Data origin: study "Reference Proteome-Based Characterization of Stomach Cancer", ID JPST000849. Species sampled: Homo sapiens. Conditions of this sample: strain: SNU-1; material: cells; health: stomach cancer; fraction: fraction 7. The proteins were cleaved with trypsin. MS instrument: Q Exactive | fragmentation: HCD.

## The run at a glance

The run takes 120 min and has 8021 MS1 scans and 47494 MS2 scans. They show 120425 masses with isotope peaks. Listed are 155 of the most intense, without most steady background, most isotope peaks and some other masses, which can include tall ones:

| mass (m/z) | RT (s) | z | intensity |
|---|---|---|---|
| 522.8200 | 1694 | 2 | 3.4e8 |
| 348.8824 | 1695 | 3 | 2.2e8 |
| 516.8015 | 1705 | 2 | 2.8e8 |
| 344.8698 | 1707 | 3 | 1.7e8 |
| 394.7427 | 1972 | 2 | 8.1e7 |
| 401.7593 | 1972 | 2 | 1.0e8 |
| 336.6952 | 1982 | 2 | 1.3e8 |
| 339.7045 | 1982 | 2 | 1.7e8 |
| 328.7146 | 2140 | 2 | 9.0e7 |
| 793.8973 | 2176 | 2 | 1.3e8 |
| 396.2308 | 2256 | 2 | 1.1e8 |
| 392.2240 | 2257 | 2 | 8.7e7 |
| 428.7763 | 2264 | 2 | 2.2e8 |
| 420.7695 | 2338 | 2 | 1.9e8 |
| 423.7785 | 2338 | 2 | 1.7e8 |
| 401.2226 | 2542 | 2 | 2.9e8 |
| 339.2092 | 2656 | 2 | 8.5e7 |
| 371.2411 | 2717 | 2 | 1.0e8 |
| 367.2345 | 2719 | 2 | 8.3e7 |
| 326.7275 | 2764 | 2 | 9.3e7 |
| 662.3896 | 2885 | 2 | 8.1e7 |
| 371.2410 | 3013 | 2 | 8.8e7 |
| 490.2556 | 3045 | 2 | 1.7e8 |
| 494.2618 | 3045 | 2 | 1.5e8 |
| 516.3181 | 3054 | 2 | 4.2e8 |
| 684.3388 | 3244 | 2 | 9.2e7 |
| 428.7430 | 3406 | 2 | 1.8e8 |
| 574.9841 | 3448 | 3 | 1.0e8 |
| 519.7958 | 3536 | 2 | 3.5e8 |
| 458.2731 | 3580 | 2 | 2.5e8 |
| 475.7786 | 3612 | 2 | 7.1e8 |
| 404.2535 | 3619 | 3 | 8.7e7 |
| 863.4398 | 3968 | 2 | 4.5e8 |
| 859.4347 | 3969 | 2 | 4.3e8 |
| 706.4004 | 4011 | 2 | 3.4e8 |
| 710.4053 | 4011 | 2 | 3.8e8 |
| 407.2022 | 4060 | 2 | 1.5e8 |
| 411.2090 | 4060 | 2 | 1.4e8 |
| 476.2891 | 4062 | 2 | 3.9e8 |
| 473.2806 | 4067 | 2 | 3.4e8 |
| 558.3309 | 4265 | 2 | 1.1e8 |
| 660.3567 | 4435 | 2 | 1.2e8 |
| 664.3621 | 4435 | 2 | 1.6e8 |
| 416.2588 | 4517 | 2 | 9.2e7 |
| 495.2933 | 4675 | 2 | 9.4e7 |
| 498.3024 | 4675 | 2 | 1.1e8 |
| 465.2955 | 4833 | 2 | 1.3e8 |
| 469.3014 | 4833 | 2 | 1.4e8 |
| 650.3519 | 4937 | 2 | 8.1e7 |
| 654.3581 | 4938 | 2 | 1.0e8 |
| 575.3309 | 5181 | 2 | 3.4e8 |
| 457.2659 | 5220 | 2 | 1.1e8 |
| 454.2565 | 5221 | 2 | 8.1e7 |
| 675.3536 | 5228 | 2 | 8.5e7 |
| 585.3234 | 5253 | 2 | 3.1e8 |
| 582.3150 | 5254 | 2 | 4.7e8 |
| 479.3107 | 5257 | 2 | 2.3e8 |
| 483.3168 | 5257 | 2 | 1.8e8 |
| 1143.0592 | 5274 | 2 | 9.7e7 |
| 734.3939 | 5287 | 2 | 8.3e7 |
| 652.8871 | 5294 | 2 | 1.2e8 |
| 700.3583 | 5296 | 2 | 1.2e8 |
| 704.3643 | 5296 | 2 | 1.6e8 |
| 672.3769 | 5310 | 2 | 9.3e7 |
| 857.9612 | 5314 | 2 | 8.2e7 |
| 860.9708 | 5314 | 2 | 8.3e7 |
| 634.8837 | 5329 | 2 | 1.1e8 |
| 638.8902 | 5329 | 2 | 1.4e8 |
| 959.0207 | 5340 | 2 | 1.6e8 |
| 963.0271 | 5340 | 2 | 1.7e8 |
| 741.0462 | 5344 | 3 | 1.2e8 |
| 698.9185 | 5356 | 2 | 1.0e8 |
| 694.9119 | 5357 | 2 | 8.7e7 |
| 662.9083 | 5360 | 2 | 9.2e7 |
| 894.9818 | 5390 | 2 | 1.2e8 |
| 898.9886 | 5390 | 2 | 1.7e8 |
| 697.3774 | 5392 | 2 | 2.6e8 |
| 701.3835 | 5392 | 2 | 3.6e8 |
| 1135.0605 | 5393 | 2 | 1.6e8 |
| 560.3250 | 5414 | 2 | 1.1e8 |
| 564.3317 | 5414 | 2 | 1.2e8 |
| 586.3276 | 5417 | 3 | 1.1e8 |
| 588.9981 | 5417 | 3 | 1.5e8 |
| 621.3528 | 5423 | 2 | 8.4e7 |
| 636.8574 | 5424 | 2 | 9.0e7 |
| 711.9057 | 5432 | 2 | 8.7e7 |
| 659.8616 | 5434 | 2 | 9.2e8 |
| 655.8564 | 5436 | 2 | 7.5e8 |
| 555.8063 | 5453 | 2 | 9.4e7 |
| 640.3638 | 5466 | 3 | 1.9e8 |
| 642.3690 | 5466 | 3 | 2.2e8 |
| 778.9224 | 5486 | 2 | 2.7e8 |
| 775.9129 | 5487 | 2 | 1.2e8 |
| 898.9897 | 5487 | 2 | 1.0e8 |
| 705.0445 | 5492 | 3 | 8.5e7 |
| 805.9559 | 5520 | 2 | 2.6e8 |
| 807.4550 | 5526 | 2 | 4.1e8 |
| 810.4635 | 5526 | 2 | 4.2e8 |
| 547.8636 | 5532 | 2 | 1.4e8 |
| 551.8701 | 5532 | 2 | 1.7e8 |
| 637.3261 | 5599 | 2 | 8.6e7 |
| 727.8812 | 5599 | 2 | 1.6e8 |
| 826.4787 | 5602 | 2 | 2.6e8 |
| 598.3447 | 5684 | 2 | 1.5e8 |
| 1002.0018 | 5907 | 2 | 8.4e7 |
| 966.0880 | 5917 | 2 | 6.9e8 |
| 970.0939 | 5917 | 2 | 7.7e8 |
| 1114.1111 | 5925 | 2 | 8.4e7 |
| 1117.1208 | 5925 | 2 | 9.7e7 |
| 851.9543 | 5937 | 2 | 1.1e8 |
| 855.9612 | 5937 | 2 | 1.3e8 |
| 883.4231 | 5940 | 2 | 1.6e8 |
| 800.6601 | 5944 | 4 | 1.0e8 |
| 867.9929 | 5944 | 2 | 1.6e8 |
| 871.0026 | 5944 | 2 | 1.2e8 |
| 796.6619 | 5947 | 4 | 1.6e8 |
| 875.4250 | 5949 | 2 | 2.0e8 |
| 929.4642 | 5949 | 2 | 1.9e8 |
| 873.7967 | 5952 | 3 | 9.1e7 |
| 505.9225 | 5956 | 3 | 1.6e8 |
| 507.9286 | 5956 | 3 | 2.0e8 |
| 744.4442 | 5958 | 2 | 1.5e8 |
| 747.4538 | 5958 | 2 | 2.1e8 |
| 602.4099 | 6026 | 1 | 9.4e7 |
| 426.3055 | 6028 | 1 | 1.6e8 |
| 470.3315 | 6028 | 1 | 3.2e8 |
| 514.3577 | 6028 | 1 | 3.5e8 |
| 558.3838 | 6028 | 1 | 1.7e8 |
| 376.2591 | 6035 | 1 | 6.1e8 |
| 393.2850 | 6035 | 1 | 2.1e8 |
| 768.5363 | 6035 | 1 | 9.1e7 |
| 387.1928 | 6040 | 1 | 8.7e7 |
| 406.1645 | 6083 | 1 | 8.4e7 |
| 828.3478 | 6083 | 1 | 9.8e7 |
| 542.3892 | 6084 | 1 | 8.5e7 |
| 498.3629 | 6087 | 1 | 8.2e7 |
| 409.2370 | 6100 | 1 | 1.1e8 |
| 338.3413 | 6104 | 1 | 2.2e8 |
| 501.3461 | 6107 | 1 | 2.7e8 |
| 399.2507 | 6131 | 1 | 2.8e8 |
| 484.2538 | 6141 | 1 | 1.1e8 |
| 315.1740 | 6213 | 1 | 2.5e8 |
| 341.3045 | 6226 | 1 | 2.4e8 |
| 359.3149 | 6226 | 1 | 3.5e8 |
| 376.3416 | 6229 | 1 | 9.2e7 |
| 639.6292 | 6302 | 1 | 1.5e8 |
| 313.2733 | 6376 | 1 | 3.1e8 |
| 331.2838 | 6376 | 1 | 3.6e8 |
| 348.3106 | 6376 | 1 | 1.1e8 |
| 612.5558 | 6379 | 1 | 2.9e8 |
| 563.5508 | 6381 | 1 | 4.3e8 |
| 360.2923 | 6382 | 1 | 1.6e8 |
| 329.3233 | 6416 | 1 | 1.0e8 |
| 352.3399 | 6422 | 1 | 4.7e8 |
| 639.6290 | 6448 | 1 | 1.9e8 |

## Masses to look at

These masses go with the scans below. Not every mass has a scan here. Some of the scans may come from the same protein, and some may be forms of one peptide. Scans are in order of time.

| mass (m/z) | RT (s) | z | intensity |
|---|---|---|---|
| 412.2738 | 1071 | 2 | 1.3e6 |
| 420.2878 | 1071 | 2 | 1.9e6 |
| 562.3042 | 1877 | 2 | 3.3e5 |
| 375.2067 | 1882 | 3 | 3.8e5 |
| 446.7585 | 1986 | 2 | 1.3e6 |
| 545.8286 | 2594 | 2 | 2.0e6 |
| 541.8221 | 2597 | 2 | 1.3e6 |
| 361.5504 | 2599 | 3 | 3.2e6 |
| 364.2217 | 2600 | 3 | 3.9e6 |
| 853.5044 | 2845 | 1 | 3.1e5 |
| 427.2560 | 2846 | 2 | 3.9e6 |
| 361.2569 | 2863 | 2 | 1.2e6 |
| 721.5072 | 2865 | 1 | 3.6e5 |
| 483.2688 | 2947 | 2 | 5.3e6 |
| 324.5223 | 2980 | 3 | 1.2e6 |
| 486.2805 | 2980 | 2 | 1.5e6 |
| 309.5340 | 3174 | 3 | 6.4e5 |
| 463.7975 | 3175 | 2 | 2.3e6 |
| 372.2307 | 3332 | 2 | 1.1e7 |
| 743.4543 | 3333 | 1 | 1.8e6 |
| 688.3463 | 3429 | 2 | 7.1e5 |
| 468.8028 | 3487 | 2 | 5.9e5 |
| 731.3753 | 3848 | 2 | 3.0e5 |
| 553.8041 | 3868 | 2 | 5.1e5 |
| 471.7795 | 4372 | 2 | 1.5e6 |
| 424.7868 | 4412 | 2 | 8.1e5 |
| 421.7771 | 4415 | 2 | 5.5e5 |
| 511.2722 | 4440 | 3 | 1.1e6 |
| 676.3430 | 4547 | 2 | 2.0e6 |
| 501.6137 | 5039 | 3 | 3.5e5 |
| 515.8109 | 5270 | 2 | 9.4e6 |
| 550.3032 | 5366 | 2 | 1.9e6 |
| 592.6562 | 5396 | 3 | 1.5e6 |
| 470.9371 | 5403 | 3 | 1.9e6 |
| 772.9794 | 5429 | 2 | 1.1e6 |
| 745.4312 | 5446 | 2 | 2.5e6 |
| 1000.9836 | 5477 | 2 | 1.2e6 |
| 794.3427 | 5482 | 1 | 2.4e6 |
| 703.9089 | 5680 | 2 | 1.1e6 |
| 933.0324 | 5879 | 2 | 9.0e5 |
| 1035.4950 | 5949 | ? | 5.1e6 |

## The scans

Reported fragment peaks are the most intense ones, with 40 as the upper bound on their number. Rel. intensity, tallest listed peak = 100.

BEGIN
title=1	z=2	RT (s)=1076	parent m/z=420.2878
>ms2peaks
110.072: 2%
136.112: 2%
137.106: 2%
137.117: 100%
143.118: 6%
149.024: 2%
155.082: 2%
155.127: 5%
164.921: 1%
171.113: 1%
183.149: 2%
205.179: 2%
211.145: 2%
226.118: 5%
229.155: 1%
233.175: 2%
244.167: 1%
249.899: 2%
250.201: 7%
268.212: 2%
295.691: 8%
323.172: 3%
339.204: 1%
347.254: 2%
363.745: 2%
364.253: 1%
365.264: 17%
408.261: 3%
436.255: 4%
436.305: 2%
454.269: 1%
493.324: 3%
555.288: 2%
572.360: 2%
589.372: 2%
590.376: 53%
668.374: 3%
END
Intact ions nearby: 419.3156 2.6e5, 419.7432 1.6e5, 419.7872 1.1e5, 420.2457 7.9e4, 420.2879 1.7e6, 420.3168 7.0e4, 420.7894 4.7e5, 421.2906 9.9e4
First choice: K(+8)IPGAIPK(+8) (prob. 0.45)
Peak labels: 137.117 y1-H2O, 155.127 y1, 226.118 internal PGA, 229.155 b5-H2O 2+, 233.175 b2-NH3, 250.201 b2, 295.691 y6 2+, 339.204 internal IPGA, 347.254 b3, 365.264 y3, 436.255 internal PGAIP, 436.305 y4, 493.324 y5, 590.376 y6

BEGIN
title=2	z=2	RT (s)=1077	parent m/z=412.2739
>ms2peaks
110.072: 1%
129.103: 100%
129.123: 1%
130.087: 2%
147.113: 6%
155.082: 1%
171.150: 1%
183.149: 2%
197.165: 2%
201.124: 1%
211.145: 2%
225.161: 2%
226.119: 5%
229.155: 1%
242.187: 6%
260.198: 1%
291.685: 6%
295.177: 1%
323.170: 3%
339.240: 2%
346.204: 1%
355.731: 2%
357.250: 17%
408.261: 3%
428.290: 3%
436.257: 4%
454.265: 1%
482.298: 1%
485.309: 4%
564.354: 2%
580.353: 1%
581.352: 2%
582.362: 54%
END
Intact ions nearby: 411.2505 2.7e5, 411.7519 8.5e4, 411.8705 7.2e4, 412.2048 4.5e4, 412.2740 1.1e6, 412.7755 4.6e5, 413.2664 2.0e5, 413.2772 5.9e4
First choice: LKPGAPLK (prob. 0.90)
Peak labels: 129.103 y1-H2O, 130.087 y1-NH3, 147.113 y1, 155.082 internal PG, 183.149 internal PL-CO, 211.145 internal PL, 225.161 b2-NH3, 226.119 internal PGA, 242.187 b2, 260.198 y2, 291.685 y6 2+, 323.170 internal PGAP, 339.240 b3, 355.731 y7 2+, 357.250 y3, 428.290 y4, 436.257 internal PGAPL, 485.309 y5, 564.354 b6, 582.362 y6

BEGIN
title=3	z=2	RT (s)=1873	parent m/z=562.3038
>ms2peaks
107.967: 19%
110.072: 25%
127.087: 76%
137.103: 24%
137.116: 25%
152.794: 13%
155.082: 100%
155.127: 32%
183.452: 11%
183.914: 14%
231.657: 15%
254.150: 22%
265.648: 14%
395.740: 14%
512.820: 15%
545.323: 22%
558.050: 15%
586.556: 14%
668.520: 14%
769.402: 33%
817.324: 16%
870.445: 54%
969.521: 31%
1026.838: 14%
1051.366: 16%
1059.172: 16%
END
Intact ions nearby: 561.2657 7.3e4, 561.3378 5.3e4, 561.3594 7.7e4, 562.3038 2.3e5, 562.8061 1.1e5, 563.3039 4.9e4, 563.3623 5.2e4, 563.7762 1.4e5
First choice: GPVTSHGFSVK(+8) (prob. 0.99)
Peak labels: 110.072 H immonium, 127.087 a2, 137.116 y1-H2O, 155.082 b2, 155.127 y1, 254.150 b3, 545.323 y5, 769.402 y7, 870.445 y8, 969.521 y9

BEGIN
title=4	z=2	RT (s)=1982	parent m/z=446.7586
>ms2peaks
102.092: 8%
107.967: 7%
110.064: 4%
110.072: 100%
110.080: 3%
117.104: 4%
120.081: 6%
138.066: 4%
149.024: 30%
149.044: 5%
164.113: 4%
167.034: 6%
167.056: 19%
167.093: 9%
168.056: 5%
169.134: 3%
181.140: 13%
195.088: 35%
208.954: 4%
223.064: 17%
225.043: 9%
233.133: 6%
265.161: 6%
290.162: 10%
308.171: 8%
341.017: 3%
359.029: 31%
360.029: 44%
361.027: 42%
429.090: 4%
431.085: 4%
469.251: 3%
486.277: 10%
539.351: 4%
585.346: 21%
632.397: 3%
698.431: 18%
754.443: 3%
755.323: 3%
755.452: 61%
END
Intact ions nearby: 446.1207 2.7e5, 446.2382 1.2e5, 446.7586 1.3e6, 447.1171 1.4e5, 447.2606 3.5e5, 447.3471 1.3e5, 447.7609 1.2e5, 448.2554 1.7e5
First choice: HGIVGFTR(+6) (prob. 0.99)
Peak labels: 110.072 H immonium, 120.081 F immonium, 164.113 y1-NH3, 167.093 a2, 181.140 y1, 195.088 b2, 265.161 y2-NH3, 290.162 b3-H2O, 308.171 b3, 469.251 y4-NH3, 486.277 y4, 585.346 y5, 698.431 y6, 755.452 y7

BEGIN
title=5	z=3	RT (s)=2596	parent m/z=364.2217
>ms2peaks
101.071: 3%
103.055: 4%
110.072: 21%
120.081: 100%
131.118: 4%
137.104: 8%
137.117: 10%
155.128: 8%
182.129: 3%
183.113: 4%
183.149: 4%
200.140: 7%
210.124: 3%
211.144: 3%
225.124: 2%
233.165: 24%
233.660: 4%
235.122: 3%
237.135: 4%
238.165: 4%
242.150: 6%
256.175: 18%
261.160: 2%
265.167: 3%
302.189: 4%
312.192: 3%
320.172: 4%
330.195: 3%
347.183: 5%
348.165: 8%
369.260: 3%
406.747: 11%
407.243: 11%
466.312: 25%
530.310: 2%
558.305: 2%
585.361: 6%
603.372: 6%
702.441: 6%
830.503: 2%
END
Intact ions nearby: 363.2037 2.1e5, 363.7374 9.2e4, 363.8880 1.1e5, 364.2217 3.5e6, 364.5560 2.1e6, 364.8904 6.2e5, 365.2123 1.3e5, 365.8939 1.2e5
First choice: FIQVHPITK(+8) (prob. 0.99)
Peak labels: 101.071 Q immonium, 110.072 H immonium, 120.081 F immonium, 137.117 y1-H2O, 155.128 y1, 183.149 internal PI-CO, 211.144 internal PI, 233.165 a2, 233.660 y4 2+, 235.122 internal HP, 237.135 internal VH, 238.165 y2-H2O, 242.150 internal IQ, 256.175 y2, 261.160 b2, 302.189 y5 2+, 312.192 internal PIT, 369.260 y3, 406.747 y7-H2O 2+, 407.243 y7-NH3 2+, 466.312 y4, 585.361 y5-H2O, 603.372 y5, 702.441 y6, 830.503 y7

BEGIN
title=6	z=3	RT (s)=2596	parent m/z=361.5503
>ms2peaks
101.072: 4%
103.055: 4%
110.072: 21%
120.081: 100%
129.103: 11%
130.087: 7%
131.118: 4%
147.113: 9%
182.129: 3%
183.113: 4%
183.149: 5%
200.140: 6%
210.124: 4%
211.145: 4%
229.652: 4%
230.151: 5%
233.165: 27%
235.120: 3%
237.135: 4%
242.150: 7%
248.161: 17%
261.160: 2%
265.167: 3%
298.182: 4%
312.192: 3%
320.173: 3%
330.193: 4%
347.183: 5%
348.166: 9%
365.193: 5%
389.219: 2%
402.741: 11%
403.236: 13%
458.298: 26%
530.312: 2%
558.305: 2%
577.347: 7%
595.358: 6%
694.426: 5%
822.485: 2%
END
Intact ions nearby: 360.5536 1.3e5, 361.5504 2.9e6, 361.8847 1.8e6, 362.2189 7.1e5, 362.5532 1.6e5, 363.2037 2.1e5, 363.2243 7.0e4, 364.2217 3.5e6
Against scan 5, this peptide measures about 8.01 Da lighter. Shared peaks include that scan's b2. Shifted by that mass, divided by the ion's charge: that scan's y1 to 147.113, y2 to 248.161, y4 to 458.298, y4 2+ to 229.652, y5 to 595.358.
First choice: FIQVHPITK (prob. 0.99)
Peak labels: 101.072 Q immonium, 110.072 H immonium, 120.081 F immonium, 129.103 y1-H2O, 130.087 y1-NH3, 147.113 y1, 183.149 internal PI-CO, 211.145 internal PI, 229.652 y4 2+, 230.151 y2-H2O, 233.165 a2, 235.120 internal HP, 237.135 internal VH, 242.150 internal IQ, 248.161 y2, 261.160 b2, 298.182 y5 2+, 312.192 internal PIT, 365.193 internal QVH, 389.219 b3, 402.741 y7-H2O 2+, 403.236 y7-NH3 2+, 458.298 y4, 577.347 y5-H2O, 595.358 y5, 694.426 y6, 822.485 y7

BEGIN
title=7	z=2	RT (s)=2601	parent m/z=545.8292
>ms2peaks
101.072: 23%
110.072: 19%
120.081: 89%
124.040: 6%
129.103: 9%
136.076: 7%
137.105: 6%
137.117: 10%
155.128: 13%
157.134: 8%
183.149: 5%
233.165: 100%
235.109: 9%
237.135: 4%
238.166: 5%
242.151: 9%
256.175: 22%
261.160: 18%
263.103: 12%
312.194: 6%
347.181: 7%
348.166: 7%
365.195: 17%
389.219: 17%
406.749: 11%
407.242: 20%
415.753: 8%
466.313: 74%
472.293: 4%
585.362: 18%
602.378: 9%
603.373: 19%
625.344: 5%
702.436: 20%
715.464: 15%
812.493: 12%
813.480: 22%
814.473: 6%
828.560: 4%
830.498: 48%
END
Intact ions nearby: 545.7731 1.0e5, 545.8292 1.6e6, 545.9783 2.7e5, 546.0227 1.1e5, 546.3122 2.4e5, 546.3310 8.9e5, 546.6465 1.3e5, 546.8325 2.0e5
The same neutral mass as scan 5, at another charge and at about the same time. Recurring here: that scan's b2, y1, y2, y4, y5, y6 and y7.
First choice: FIQVHPITK(+8) (prob. 0.99)
Peak labels: 101.072 Q immonium, 110.072 H immonium, 120.081 F immonium, 137.117 y1-H2O, 155.128 y1, 233.165 a2, 237.135 internal VH, 238.166 y2-H2O, 242.151 internal IQ, 256.175 y2, 261.160 b2, 312.194 internal PIT, 365.195 internal QVH, 389.219 b3, 406.749 y7-H2O 2+, 407.242 y7-NH3 2+, 415.753 y7 2+, 466.313 y4, 472.293 y8 2+, 585.362 y5-H2O, 603.373 y5, 625.344 b5, 702.436 y6, 812.493 y7-H2O, 813.480 y7-NH3, 830.498 y7

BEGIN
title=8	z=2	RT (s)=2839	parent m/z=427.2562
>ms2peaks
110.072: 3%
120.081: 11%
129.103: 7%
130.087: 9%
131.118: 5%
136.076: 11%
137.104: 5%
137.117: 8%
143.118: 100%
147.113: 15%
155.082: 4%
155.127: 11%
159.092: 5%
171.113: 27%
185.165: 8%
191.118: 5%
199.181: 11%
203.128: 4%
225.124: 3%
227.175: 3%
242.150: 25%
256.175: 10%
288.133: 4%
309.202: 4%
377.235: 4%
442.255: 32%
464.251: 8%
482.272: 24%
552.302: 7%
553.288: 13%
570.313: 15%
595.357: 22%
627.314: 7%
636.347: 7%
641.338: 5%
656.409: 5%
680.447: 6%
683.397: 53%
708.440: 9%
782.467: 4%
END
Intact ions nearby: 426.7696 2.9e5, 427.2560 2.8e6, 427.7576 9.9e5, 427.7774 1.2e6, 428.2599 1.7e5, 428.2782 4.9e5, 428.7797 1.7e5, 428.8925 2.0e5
First choice: AVLQWTK(+8) (prob. 0.99)
Peak labels: 137.117 y1-H2O, 143.118 a2, 155.127 y1, 159.092 W immonium, 171.113 b2, 242.150 internal LQ, 256.175 y2, 288.133 internal WT, 442.255 y3, 552.302 y4-H2O, 553.288 y4-NH3, 570.313 y4, 683.397 y5, 782.467 y6

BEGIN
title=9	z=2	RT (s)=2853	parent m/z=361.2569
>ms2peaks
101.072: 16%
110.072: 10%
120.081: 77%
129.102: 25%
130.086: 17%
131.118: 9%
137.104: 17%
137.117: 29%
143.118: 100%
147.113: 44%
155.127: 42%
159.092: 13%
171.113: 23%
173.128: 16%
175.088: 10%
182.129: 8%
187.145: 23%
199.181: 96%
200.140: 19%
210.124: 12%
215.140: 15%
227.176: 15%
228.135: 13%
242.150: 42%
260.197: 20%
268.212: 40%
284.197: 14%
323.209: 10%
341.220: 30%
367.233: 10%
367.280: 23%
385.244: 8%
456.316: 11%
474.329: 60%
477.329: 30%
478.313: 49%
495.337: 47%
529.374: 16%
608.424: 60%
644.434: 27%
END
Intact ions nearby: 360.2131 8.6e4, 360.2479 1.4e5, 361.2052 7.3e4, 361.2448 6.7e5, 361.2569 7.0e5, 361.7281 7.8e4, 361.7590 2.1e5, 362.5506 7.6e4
First choice: IIGAVLK(+8) (prob. 0.99)
Peak labels: 137.117 y1-H2O, 155.127 y1, 199.181 a2, 227.176 b2, 228.135 internal GAV, 242.150 internal IGA, 268.212 y2, 284.197 b3, 341.220 internal IGAV, 367.280 y3, 478.313 y5-NH3, 495.337 y5, 608.424 y6

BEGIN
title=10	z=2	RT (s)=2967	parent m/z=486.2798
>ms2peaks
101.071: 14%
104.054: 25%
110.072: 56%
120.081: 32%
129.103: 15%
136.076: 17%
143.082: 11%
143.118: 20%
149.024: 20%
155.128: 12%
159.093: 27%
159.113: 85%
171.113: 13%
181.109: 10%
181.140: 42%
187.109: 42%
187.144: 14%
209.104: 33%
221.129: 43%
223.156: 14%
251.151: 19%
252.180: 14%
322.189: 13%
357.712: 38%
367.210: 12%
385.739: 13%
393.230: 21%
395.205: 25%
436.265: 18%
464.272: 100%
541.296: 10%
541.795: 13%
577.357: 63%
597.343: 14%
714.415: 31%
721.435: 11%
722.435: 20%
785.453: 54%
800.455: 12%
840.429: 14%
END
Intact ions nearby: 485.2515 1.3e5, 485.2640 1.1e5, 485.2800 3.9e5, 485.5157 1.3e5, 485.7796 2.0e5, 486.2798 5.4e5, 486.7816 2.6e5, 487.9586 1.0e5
First choice: SVAHLPWR(+6) (prob. 0.99)
Peak labels: 110.072 H immonium, 143.118 internal VA-CO, 159.093 W immonium, 159.113 a2, 171.113 internal VA, 181.109 internal AH-CO, 181.140 y1, 187.109 b2, 209.104 internal AH, 223.156 internal HL-CO, 251.151 internal HL, 322.189 internal AHL, 357.712 y5 2+, 367.210 a4, 393.230 y6 2+, 395.205 b4, 464.272 y3, 577.357 y4, 714.415 y5, 785.453 y6

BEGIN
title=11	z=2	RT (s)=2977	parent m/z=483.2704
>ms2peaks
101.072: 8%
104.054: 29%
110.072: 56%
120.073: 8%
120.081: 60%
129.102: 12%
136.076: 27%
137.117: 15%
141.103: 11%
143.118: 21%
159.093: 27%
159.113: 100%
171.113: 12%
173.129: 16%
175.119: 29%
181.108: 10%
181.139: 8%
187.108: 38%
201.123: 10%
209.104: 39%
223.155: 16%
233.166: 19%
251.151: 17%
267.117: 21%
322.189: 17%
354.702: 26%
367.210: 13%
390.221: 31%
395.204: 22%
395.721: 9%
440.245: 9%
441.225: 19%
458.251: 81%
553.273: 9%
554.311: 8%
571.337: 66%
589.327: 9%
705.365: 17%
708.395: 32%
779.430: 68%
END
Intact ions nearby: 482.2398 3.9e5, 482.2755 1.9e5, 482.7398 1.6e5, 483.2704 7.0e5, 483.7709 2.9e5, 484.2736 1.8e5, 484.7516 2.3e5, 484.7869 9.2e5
Against scan 10, this peptide measures about 6.02 Da lighter. Recurring here: scan 10's b2 and b4. Shifted by that mass, divided by the ion's charge: scan 10's y1 to 175.119, y3 to 458.251, y4 to 571.337, y5 to 708.395, y5 2+ to 354.702.
First choice: SVAHLPWR (prob. 0.99)
Peak labels: 110.072 H immonium, 143.118 internal VA-CO, 159.093 W immonium, 159.113 a2, 171.113 internal VA, 175.119 y1, 181.108 internal AH-CO, 187.108 b2, 209.104 internal AH, 223.155 internal HL-CO, 251.151 internal HL, 322.189 internal AHL, 354.702 y5 2+, 367.210 a4, 390.221 y6 2+, 395.204 b4, 441.225 y3-NH3, 458.251 y3, 554.311 y4-NH3, 571.337 y4, 708.395 y5, 779.430 y6

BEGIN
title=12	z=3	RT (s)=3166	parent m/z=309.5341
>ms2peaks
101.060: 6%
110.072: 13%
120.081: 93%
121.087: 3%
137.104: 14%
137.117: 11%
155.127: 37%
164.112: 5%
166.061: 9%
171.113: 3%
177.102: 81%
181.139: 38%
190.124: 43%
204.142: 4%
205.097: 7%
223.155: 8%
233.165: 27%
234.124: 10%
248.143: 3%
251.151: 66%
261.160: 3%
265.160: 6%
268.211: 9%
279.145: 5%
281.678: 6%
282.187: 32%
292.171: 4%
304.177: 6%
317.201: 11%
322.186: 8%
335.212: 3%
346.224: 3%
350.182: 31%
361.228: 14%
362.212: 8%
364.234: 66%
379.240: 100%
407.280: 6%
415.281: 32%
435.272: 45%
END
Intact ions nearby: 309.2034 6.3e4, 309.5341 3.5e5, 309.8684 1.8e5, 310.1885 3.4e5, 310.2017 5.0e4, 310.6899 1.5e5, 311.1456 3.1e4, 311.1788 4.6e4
First choice: LHLAIPTR(+6) (prob. 0.99)
Peak labels: 110.072 H immonium, 164.112 y1-NH3, 181.139 y1, 190.124 y3 2+, 223.155 a2, 251.151 b2, 265.160 y2-NH3, 282.187 y2, 322.186 internal HLA, 346.224 b3-H2O, 361.228 y3-H2O, 362.212 y3-NH3, 364.234 b3, 379.240 y3, 407.280 a4, 435.272 b4

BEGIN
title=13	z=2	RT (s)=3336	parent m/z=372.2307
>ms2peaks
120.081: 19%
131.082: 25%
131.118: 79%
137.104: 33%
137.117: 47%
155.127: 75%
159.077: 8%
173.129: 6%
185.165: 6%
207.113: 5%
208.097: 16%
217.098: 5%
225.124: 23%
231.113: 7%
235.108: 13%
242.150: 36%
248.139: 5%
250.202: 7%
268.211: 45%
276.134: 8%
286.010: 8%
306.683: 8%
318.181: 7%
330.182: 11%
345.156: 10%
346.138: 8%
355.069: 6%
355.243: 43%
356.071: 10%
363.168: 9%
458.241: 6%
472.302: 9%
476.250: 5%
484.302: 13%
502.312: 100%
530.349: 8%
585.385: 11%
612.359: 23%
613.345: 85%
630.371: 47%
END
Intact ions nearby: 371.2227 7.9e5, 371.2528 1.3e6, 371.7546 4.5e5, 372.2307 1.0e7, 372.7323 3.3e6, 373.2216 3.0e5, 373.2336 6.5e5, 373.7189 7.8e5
First choice: SALGFIK(+8) (prob. 0.98)
Peak labels: 120.081 F immonium, 131.082 a2, 137.117 y1-H2O, 155.127 y1, 159.077 b2, 242.150 internal ALG, 250.202 y2-H2O, 268.211 y2, 318.181 internal LGF, 458.241 b5-H2O, 472.302 y4, 476.250 b5, 585.385 y5

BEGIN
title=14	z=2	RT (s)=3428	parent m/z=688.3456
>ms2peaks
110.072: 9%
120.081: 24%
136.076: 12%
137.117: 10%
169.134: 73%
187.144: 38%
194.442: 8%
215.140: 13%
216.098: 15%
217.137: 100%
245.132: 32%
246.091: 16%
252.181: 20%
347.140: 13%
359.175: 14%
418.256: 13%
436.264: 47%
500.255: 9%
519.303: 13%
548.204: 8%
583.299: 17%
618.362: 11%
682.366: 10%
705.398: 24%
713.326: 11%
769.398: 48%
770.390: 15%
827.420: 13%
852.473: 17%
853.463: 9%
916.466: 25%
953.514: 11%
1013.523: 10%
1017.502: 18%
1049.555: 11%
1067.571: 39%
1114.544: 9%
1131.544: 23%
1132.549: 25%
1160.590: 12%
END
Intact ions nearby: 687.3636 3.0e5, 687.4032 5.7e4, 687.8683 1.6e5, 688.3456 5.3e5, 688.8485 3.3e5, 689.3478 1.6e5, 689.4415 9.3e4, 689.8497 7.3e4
First choice: IMNTFSVM(ox)PSPK(+8) (prob. 0.99)
Peak labels: 120.081 F immonium, 137.117 y1-H2O, 216.098 internal NT, 217.137 a2, 245.132 b2, 246.091 internal MN, 252.181 y2, 347.140 internal MNT, 359.175 b3, 418.256 y4-H2O, 436.264 y4, 500.255 y9-H2O 2+, 519.303 y5-CH4SO, 583.299 y5, 682.366 y6, 705.398 y7-CH4SO, 769.398 y7, 852.473 y8-CH4SO, 916.466 y8, 953.514 y9-CH4SO

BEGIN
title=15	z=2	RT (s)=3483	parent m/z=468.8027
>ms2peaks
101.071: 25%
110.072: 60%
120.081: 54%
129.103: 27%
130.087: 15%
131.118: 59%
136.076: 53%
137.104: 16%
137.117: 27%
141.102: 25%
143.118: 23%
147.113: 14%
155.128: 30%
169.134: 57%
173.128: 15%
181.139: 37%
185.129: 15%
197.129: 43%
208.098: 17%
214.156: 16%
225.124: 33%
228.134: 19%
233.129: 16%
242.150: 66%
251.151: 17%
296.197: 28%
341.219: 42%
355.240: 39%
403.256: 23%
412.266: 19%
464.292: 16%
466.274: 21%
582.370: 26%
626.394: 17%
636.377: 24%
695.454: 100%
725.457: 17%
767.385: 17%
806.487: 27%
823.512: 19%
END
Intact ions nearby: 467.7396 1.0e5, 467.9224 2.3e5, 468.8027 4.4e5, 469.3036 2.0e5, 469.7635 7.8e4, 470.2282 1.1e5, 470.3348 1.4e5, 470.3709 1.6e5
First choice: LQLVQLSK(+8) (prob. 0.99)
Peak labels: 101.071 Q immonium, 137.117 y1-H2O, 155.128 y1, 214.156 a2, 225.124 b2-NH3, 242.150 b2, 355.240 b3, 403.256 y7-H2O 2+, 412.266 y7 2+, 466.274 y4-NH3, 582.370 b5, 695.454 b6, 806.487 y7-NH3, 823.512 y7

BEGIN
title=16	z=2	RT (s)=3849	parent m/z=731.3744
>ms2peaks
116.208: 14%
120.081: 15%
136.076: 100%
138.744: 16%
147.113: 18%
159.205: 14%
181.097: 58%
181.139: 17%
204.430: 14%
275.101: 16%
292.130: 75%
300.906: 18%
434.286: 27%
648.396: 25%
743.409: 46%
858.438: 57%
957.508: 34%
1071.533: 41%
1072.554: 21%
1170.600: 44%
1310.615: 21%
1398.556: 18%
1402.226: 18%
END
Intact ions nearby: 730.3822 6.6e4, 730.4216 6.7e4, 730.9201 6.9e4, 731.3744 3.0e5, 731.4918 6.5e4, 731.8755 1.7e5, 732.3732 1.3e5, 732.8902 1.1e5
First choice: YQVNVDGTVAAYR(+6) (prob. 0.99)
Peak labels: 136.076 Y immonium, 181.139 y1, 275.101 b2-NH3, 292.130 b2, 743.409 y7, 858.438 y8, 957.508 y9, 1071.533 y10, 1170.600 y11

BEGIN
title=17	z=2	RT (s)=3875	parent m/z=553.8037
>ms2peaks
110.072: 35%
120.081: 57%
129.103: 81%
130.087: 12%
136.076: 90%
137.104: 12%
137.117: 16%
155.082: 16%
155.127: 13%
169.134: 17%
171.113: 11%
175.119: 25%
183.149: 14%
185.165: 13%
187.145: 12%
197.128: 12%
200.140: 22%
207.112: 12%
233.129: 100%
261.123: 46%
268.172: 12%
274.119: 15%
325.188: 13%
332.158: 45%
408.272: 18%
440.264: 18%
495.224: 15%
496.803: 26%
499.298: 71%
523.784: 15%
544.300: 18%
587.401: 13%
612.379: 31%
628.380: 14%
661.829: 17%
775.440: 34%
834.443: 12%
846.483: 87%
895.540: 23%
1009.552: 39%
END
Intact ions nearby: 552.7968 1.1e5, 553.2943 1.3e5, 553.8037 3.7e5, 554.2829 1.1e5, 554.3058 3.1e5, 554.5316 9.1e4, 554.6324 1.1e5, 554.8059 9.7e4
First choice: PYAYIPLNR (prob. 0.99)
Peak labels: 136.076 Y immonium, 175.119 y1, 233.129 a2, 261.123 b2, 325.188 internal PLN, 332.158 b3, 495.224 b4, 499.298 y4, 612.379 y5, 775.440 y6, 846.483 y7, 1009.552 y8

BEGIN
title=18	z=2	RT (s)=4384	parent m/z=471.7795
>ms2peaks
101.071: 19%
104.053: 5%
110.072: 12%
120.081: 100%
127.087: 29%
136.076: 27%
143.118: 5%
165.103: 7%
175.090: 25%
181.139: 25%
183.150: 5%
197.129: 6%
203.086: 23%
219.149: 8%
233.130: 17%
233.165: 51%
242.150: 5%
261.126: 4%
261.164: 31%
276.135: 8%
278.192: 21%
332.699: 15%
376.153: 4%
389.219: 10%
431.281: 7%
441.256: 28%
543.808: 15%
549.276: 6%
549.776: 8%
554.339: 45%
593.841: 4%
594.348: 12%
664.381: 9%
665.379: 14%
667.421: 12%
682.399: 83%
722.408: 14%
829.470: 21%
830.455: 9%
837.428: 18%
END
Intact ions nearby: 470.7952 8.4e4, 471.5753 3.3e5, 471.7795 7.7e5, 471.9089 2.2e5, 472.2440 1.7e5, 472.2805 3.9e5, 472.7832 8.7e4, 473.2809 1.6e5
First choice: LFQLYPR(+6) (prob. 0.99)
Peak labels: 101.071 Q immonium, 120.081 F immonium, 136.076 Y immonium, 181.139 y1, 233.130 internal YP-CO, 233.165 a2, 242.150 internal QL, 261.126 internal YP, 276.135 internal FQ, 278.192 y2, 389.219 b3, 441.256 y3, 554.339 y4, 682.399 y5, 829.470 y6

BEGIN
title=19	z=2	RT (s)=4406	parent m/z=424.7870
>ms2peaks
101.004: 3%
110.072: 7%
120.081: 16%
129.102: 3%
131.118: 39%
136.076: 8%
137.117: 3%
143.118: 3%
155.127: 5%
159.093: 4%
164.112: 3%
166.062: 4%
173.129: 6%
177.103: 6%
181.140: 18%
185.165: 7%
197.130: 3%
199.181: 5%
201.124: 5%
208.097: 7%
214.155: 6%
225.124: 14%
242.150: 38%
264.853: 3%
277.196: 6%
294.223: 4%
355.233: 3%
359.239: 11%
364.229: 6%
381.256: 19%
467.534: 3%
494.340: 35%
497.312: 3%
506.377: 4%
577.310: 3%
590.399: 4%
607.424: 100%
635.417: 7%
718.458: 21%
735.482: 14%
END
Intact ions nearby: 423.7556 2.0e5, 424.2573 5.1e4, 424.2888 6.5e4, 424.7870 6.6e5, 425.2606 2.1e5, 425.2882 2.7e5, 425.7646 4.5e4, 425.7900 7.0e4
First choice: LQILSLR(+6) (prob. 0.99)
Peak labels: 164.112 y1-NH3, 173.129 internal LS-CO, 181.140 y1, 201.124 internal LS, 214.155 a2, 225.124 b2-NH3, 242.150 b2, 277.196 y2-NH3, 294.223 y2, 355.233 b3, 359.239 y6-H2O 2+, 364.229 y3-NH3, 381.256 y3, 494.340 y4, 590.399 y5-NH3, 607.424 y5, 718.458 y6-NH3, 735.482 y6

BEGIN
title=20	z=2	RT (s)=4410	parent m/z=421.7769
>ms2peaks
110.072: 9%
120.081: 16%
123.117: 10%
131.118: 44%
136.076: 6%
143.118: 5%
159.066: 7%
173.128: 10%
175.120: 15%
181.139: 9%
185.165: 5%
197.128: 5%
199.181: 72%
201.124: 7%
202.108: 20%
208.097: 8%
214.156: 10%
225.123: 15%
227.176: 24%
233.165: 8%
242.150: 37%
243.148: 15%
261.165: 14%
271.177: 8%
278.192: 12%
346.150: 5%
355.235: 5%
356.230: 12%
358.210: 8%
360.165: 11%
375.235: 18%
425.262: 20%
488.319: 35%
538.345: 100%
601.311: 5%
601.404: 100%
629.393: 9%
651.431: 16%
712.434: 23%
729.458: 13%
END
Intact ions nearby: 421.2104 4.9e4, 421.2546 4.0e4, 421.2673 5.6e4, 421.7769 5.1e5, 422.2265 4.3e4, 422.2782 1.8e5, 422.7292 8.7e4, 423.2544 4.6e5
Relative to scan 19, the neutral mass is about 6.02 Da lighter. Recurring here: that scan's b2 and b3. Shifted by that mass: that scan's y1 to 175.120, y3 to 375.235, y4 to 488.319, y5 to 601.404, y6 to 729.458.
First choice: LQILSLR (prob. 0.99)
Peak labels: 175.120 y1, 214.156 a2, 225.123 b2-NH3, 242.150 b2, 271.177 y2-NH3, 355.235 b3, 356.230 y6-H2O 2+, 358.210 y3-NH3, 375.235 y3, 488.319 y4, 601.404 y5, 712.434 y6-NH3, 729.458 y6

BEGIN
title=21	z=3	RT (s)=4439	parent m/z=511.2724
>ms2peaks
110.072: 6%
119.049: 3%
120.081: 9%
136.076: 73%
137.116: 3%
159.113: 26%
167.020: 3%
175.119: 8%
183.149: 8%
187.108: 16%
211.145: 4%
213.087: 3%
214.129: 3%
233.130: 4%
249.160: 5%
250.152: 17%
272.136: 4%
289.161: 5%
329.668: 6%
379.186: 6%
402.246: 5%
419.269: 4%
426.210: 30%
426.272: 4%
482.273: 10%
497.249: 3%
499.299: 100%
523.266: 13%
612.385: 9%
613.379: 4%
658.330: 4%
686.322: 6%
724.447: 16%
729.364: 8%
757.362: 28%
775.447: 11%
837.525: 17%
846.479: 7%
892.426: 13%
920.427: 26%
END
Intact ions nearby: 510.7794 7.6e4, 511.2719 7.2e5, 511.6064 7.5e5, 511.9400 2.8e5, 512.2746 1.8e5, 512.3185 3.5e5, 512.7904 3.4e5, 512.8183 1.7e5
Relative to scan 17, the neutral mass is about 425.20 Da heavier. The peaks in common include scan 17's y1, y4, y5, y6 and y7. Shifted by that mass: that scan's b2 to 686.322 (b6 here), b3 to 757.362 (b7 here), b4 to 920.427 (b8 here).
First choice: GRPDPYAYIPLNR (prob. 0.99)
Peak labels: 136.076 Y immonium, 175.119 y1, 183.149 internal IP-CO, 211.145 internal IP, 213.087 internal PD, 214.129 b2, 250.152 y4 2+, 272.136 y2-NH3, 289.161 y2, 379.186 b7 2+, 402.246 y3, 426.210 b4, 482.273 y4-NH3, 499.299 y4, 523.266 b5, 612.385 y5, 658.330 a6, 686.322 b6, 729.364 a7, 757.362 b7, 775.447 y6, 846.479 y7, 892.426 a8, 920.427 b8

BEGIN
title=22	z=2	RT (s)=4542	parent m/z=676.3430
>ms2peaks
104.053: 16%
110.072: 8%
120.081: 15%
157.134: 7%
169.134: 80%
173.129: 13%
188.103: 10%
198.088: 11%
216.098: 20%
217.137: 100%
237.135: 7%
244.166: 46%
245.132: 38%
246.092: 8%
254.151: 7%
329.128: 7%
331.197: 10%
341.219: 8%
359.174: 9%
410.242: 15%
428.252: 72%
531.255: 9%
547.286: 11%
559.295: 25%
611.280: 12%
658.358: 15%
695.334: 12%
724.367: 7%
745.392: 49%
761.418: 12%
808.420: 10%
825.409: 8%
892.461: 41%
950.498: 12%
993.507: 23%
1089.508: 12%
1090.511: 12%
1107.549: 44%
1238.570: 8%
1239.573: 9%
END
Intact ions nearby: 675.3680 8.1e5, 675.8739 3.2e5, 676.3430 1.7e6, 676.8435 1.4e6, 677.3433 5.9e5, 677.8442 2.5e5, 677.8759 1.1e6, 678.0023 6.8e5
Compared with scan 14, this peptide measures about 24.01 Da lighter. Shared peaks include that scan's b2 and b3. Shifted by that mass: scan 14's y5 to 559.295, y6 to 658.358, y7 to 745.392, y8 to 892.461.
First choice: IMNTFSVMPSPK (prob. 0.99)
Peak labels: 104.053 M immonium, 120.081 F immonium, 188.103 internal NT-CO, 198.088 internal NT-H2O, 216.098 internal NT, 217.137 a2, 244.166 y2, 245.132 b2, 246.092 internal MN, 331.197 y3, 359.174 b3, 410.242 y4-H2O, 428.252 y4, 559.295 y5, 611.280 y11-NH3 2+, 658.358 y6, 745.392 y7, 892.461 y8, 993.507 y9, 1090.511 b10-H2O, 1107.549 y10

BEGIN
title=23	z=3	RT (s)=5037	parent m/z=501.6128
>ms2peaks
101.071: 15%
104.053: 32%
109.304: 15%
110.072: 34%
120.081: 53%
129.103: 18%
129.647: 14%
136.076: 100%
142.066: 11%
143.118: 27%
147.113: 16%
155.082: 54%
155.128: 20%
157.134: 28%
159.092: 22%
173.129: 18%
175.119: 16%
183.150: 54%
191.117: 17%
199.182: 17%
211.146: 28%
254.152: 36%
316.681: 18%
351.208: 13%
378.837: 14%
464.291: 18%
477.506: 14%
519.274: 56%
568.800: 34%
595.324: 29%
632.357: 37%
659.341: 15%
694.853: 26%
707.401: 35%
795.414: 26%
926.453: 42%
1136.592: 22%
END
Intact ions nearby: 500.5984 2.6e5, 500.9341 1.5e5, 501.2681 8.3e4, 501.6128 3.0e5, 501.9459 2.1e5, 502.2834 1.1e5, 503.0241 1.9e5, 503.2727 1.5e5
First choice: IPGVPIMYISNHR(+6) (prob. 0.99)
Peak labels: 104.053 M immonium, 110.072 H immonium, 136.076 Y immonium, 155.082 internal PG, 183.150 a2, 211.146 b2, 254.152 internal PGV, 316.681 y5 2+, 464.291 b5, 519.274 y4, 568.800 y9 2+, 595.324 internal PGVPIM, 632.357 y5, 795.414 y6, 926.453 y7, 1136.592 y9

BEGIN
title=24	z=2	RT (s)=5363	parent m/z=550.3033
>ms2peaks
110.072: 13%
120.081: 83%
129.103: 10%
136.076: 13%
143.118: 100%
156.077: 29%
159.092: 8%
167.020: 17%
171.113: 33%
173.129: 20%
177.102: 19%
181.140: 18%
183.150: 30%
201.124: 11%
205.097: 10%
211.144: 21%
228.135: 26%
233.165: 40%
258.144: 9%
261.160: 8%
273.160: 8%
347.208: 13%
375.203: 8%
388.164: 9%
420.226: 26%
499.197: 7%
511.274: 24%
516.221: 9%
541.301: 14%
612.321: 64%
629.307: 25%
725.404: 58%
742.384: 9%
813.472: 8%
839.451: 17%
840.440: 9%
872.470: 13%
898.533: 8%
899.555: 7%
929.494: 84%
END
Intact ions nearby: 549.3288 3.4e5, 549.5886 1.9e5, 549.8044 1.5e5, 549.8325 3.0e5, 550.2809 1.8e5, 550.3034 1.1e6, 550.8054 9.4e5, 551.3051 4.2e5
First choice: GIGFLTSGWR(+6) (prob. 0.99)
Peak labels: 120.081 F immonium, 143.118 a2, 159.092 W immonium, 171.113 b2, 177.102 internal GF-CO, 181.140 y1, 205.097 internal GF, 228.135 b3, 233.165 internal FL-CO, 261.160 internal FL, 347.208 a4, 375.203 b4, 511.274 y4, 541.301 p-H2O 2+, 612.321 y5, 725.404 y6, 872.470 y7, 929.494 y8

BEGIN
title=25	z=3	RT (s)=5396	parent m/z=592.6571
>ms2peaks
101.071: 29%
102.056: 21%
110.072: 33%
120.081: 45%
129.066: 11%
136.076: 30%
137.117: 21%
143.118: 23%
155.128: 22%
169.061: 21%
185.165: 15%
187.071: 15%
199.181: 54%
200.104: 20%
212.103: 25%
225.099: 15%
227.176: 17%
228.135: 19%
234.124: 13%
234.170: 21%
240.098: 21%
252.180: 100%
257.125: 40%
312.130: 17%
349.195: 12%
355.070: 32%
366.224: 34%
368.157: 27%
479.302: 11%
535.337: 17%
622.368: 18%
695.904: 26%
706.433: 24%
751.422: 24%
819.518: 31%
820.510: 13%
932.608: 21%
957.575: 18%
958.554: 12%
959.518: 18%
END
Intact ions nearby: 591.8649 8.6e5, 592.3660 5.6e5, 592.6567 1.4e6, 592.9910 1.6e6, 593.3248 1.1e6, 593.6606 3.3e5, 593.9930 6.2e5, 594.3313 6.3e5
First choice: EGAQFSSHLINLLNPK(+8) (prob. 0.99)
Peak labels: 101.071 Q immonium, 102.056 a1, 110.072 H immonium, 120.081 F immonium, 129.066 internal GA, 137.117 y1-H2O, 155.128 y1, 169.061 b2-H2O, 187.071 b2, 199.181 internal LI-CO, 200.104 internal AQ, 212.103 internal NP, 225.099 internal SH, 227.176 internal LI, 228.135 internal IN, 234.170 y2-H2O, 240.098 b3-H2O, 252.180 y2, 257.125 internal GAQ, 312.130 internal SSH, 349.195 y3-NH3, 366.224 y3, 368.157 b4-H2O, 479.302 y4, 535.337 y9 2+, 622.368 y11 2+, 695.904 y12 2+, 706.433 y6, 751.422 y13-NH3 2+, 819.518 y7, 932.608 y8

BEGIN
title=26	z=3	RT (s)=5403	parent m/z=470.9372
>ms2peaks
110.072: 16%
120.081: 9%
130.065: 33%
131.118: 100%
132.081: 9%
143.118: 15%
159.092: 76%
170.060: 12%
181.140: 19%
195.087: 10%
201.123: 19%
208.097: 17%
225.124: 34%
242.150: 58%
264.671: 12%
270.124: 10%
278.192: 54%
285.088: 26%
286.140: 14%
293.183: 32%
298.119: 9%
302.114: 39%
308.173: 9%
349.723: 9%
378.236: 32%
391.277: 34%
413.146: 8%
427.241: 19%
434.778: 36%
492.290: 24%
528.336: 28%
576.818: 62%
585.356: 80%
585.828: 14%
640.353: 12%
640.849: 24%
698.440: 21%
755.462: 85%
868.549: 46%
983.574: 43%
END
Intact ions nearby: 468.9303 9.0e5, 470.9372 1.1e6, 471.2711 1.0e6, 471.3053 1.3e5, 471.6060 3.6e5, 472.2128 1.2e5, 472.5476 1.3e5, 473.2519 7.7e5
First choice: LQWDLGLGHLPR(+6) (prob. 0.99)
Peak labels: 110.072 H immonium, 159.092 W immonium, 181.140 y1, 195.087 internal GH, 225.124 b2-NH3, 242.150 b2, 264.671 y4 2+, 278.192 y2, 286.140 internal DLG, 293.183 y5 2+, 302.114 internal WD, 308.173 internal LGH, 349.723 y6 2+, 378.236 y7 2+, 391.277 y3, 434.778 y8 2+, 492.290 y9 2+, 528.336 y4, 576.818 y10-NH3 2+, 585.356 y5, 640.353 y11-H2O 2+, 640.849 y11-NH3 2+, 698.440 y6, 755.462 y7, 868.549 y8, 983.574 y9

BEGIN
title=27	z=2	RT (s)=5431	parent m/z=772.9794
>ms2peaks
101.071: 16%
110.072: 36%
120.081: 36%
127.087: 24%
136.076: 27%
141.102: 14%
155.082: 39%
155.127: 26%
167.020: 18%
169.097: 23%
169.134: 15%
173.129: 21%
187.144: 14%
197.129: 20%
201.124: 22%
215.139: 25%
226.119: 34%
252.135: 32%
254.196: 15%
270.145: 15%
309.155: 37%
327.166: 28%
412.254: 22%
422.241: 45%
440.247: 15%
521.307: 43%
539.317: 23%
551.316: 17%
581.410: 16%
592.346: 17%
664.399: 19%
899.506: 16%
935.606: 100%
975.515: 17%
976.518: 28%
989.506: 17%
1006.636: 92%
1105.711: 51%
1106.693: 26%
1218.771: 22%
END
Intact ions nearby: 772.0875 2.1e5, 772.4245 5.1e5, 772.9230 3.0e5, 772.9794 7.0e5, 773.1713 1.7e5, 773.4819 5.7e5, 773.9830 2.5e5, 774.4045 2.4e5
First choice: GPATLVAPASVITIVK(+8) (prob. 0.99)
Peak labels: 127.087 a2, 141.102 internal PA-CO, 155.082 b2, 155.127 y1, 169.097 internal PA, 187.144 internal TL-CO, 197.129 internal TL-H2O, 215.139 internal TL, 226.119 b3, 252.135 internal PAT-H2O, 254.196 y2, 270.145 internal PAT, 309.155 b4-H2O, 327.166 b4, 412.254 a5, 422.241 b5-H2O, 440.247 b5, 521.307 b6-H2O, 539.317 b6, 581.410 y5, 592.346 b7-H2O, 935.606 y9, 1006.636 y10, 1105.711 y11, 1218.771 y12

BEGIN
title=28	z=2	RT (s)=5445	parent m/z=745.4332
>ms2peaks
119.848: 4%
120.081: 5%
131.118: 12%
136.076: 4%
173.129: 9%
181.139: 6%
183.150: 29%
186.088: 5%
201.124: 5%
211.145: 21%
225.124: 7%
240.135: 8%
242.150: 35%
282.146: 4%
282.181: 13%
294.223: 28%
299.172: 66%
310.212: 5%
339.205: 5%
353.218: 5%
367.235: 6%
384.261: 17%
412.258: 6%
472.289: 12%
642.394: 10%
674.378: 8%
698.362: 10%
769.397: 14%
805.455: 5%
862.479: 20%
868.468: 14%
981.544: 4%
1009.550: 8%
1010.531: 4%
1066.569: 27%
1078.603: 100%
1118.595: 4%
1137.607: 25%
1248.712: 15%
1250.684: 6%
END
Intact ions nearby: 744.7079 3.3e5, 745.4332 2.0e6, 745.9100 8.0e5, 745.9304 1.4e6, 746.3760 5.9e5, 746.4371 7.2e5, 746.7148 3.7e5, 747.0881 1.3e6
First choice: LQGLPIVAGTMDIR(+6) (prob. 0.99)
Peak labels: 181.139 y1, 183.150 internal LP-CO, 186.088 internal QG, 211.145 internal LP, 225.124 b2-NH3, 242.150 b2, 282.146 b3-NH3, 294.223 y2, 299.172 b3, 310.212 internal PIV, 384.261 a4, 412.258 b4, 698.362 y6, 769.397 y7, 868.468 y8, 981.544 y9, 1078.603 y10, 1248.712 y12

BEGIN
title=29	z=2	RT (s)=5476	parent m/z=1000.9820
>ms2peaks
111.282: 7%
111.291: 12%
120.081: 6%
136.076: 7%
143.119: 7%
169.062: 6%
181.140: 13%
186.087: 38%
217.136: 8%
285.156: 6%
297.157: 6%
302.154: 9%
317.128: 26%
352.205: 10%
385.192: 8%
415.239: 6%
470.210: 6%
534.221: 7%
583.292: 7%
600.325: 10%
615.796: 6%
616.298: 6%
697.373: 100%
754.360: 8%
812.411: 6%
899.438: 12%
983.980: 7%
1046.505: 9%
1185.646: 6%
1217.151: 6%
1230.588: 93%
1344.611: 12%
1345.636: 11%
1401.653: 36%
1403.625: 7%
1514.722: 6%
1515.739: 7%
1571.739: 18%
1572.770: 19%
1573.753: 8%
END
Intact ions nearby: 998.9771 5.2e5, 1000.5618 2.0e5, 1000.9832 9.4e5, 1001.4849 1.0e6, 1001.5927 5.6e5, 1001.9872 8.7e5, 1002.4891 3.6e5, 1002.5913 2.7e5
First choice: GQMLGLGNPSFSDPFTGGGR(+6) (prob. 0.99)
Peak labels: 120.081 F immonium, 169.062 b2-NH3, 181.140 y1, 186.087 b2, 285.156 internal LGN, 302.154 internal MLG, 317.128 b3, 352.205 y4, 415.239 internal MLGL, 470.210 b5-NH3, 534.221 internal PSFSD, 583.292 b6-NH3, 600.325 b6, 615.796 y12 2+, 616.298 y12 2+ M+1, 697.373 y7, 754.360 b8-NH3, 812.411 y8, 899.438 y9, 1046.505 y10, 1230.588 y12, 1344.611 y13, 1401.653 b14, 1514.722 y15, 1571.739 y16

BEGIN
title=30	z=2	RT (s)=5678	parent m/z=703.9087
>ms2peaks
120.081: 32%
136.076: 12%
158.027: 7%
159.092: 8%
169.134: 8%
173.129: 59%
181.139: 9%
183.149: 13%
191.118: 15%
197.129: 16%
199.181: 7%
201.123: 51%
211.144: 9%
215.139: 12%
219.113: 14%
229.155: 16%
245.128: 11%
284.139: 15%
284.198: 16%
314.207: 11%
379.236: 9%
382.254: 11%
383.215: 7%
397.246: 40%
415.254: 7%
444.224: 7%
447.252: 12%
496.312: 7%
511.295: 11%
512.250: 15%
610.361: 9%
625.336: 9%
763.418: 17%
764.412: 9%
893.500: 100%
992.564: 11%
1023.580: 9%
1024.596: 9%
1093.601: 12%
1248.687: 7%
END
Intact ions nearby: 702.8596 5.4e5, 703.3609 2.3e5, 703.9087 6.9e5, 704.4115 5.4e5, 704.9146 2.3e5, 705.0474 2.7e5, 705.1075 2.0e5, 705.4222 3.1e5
First choice: SILTVPWVELGGK(+8) (prob. 0.99)
Peak labels: 159.092 W immonium, 169.134 internal VP-CO, 173.129 a2, 197.129 internal VP, 201.123 b2, 215.139 internal LT, 284.139 internal PW, 314.207 b3, 382.254 y4, 397.246 b4-H2O, 415.254 b4, 447.252 y8 2+, 496.312 b5-H2O, 511.295 y5, 512.250 internal PWVE, 610.361 y6, 625.336 internal PWVEL, 893.500 y8, 992.564 y9, 1093.601 y10

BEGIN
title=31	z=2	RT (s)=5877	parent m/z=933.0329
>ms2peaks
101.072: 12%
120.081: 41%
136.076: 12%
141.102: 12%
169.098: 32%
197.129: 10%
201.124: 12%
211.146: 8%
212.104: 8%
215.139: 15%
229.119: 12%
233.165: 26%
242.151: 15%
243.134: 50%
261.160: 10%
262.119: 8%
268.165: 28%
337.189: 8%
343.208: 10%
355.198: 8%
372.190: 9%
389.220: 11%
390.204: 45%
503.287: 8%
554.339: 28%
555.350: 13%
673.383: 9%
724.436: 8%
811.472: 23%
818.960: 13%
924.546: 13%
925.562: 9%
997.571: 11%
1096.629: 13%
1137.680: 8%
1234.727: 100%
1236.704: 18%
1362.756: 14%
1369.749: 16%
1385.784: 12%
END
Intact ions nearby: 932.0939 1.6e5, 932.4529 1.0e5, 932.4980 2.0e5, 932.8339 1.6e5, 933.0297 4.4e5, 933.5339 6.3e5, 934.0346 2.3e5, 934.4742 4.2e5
First choice: LEFIQPNVISGIPIYR(+6) (prob. 0.99)
Peak labels: 101.072 Q immonium, 120.081 F immonium, 136.076 Y immonium, 201.124 internal IS, 211.146 internal IP, 212.104 internal PN, 215.139 a2, 233.165 internal FI-CO, 242.151 internal IQ, 243.134 b2, 261.160 internal FI, 268.165 internal GIP, 355.198 internal SGIP, 372.190 b3-H2O, 389.220 internal FIQ, 390.204 b3, 503.287 b4, 554.339 y4, 673.383 y12-NH3 2+, 724.436 y6, 811.472 y7, 924.546 y8, 1137.680 y10, 1234.727 y11

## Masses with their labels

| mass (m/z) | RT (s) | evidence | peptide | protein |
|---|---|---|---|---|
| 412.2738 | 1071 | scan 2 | LKPGAPLK | - |
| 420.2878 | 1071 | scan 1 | K(+8)IPGAIPK(+8) (only a guess) | - |
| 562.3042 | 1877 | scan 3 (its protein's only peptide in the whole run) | GPVTSHGFSVK(+8) | FNDC3B (rests on one peptide) |
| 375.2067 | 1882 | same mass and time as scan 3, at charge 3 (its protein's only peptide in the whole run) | GPVTSHGFSVK(+8) | FNDC3B (rests on one peptide) |
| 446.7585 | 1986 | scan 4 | HGIVGFTR(+6) | HPGD |
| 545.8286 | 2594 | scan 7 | FIQVHPITK(+8) | RBM12 |
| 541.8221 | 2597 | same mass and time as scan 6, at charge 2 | FIQVHPITK | RBM12 |
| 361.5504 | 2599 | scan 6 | FIQVHPITK | RBM12 |
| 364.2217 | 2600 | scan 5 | FIQVHPITK(+8) | RBM12 |
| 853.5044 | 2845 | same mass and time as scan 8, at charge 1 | AVLQWTK(+8) | ERO1A |
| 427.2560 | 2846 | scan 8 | AVLQWTK(+8) | ERO1A |
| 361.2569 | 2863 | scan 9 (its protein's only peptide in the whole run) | IIGAVLK(+8) | OR6N2 (rests on one peptide) |
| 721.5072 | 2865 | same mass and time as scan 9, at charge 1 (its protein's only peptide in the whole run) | IIGAVLK(+8) | OR6N2 (rests on one peptide) |
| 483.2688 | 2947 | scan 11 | SVAHLPWR | CLPTM1 |
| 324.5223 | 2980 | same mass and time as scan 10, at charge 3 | SVAHLPWR(+6) | CLPTM1 |
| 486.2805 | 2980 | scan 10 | SVAHLPWR(+6) | CLPTM1 |
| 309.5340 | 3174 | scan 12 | LHLAIPTR(+6) | GTPBP4 |
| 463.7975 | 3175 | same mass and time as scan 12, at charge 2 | LHLAIPTR(+6) | GTPBP4 |
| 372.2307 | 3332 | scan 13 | SALGFIK(+8) | RRP12 |
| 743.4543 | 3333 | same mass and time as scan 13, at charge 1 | SALGFIK(+8) | RRP12 |
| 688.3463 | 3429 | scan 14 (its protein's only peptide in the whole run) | IMNTFSVM(ox)PSPK(+8) | TUBB2A (or a close relative) (rests on one peptide) |
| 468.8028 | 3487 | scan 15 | LQLVQLSK(+8) | POGLUT3 |
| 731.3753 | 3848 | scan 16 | YQVNVDGTVAAYR(+6) | POGLUT3 |
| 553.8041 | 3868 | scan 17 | PYAYIPLNR | RRP12 |
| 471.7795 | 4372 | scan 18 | LFQLYPR(+6) | MRPL41 |
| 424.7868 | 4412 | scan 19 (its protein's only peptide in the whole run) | LQILSLR(+6) | RSU1 (rests on one peptide) |
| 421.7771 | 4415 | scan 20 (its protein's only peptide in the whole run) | LQILSLR | RSU1 (rests on one peptide) |
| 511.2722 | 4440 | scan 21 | GRPDPYAYIPLNR | RRP12 |
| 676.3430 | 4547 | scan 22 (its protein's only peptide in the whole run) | IMNTFSVMPSPK | TUBB2A (or a close relative) (rests on one peptide) |
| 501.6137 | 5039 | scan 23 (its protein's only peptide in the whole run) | IPGVPIMYISNHR(+6) | FCF1 (rests on one peptide) |
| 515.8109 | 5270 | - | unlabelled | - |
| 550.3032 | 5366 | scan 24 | GIGFLTSGWR(+6) | MRPL41 |
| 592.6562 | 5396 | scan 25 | EGAQFSSHLINLLNPK(+8) | PLAA |
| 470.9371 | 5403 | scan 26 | LQWDLGLGHLPR(+6) | RRP12 |
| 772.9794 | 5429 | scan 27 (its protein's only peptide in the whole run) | GPATLVAPASVITIVK(+8) | MAFF (rests on one peptide) |
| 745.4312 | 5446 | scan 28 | LQGLPIVAGTMDIR(+6) | RBM12 |
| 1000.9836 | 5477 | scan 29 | GQMLGLGNPSFSDPFTGGGR(+6) | PLAA |
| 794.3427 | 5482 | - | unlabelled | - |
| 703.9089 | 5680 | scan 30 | SILTVPWVELGGK(+8) | OSBPL11 |
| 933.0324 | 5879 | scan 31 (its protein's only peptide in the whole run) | LEFIQPNVISGIPIYR(+6) | BCKDHA (rests on one peptide) |
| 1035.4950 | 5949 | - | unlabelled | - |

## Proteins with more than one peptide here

- Scans 5, 6, 7 and 28: 2 peptides of RNA-binding protein 12 (RBM12, Q9NTZ6). These scans cover residues 7-20 and 499-507 of its 932 residues.
- Scans 13, 17, 21 and 26: 4 peptides of RRP12-like protein (RRP12, Q5JTH9). These scans cover residues 404-415, 961-967 and 1246-1258 of its 1297 residues.
- Scans 15 and 16: 2 peptides of Protein O-glucosyltransferase 3 (POGLUT3, Q7Z4H8). These scans cover residues 323-330 and 369-381 of its 507 residues.
- Scans 18 and 24: 2 peptides of Large ribosomal subunit protein mL41 (MRPL41, Q8IXM3). These scans cover residues 40-49 and 127-133 of its 137 residues.
- Scans 25 and 29: 2 peptides of Phospholipase A-2-activating protein (PLAA, Q9Y263). These scans cover residues 457-476 and 635-650 of its 795 residues.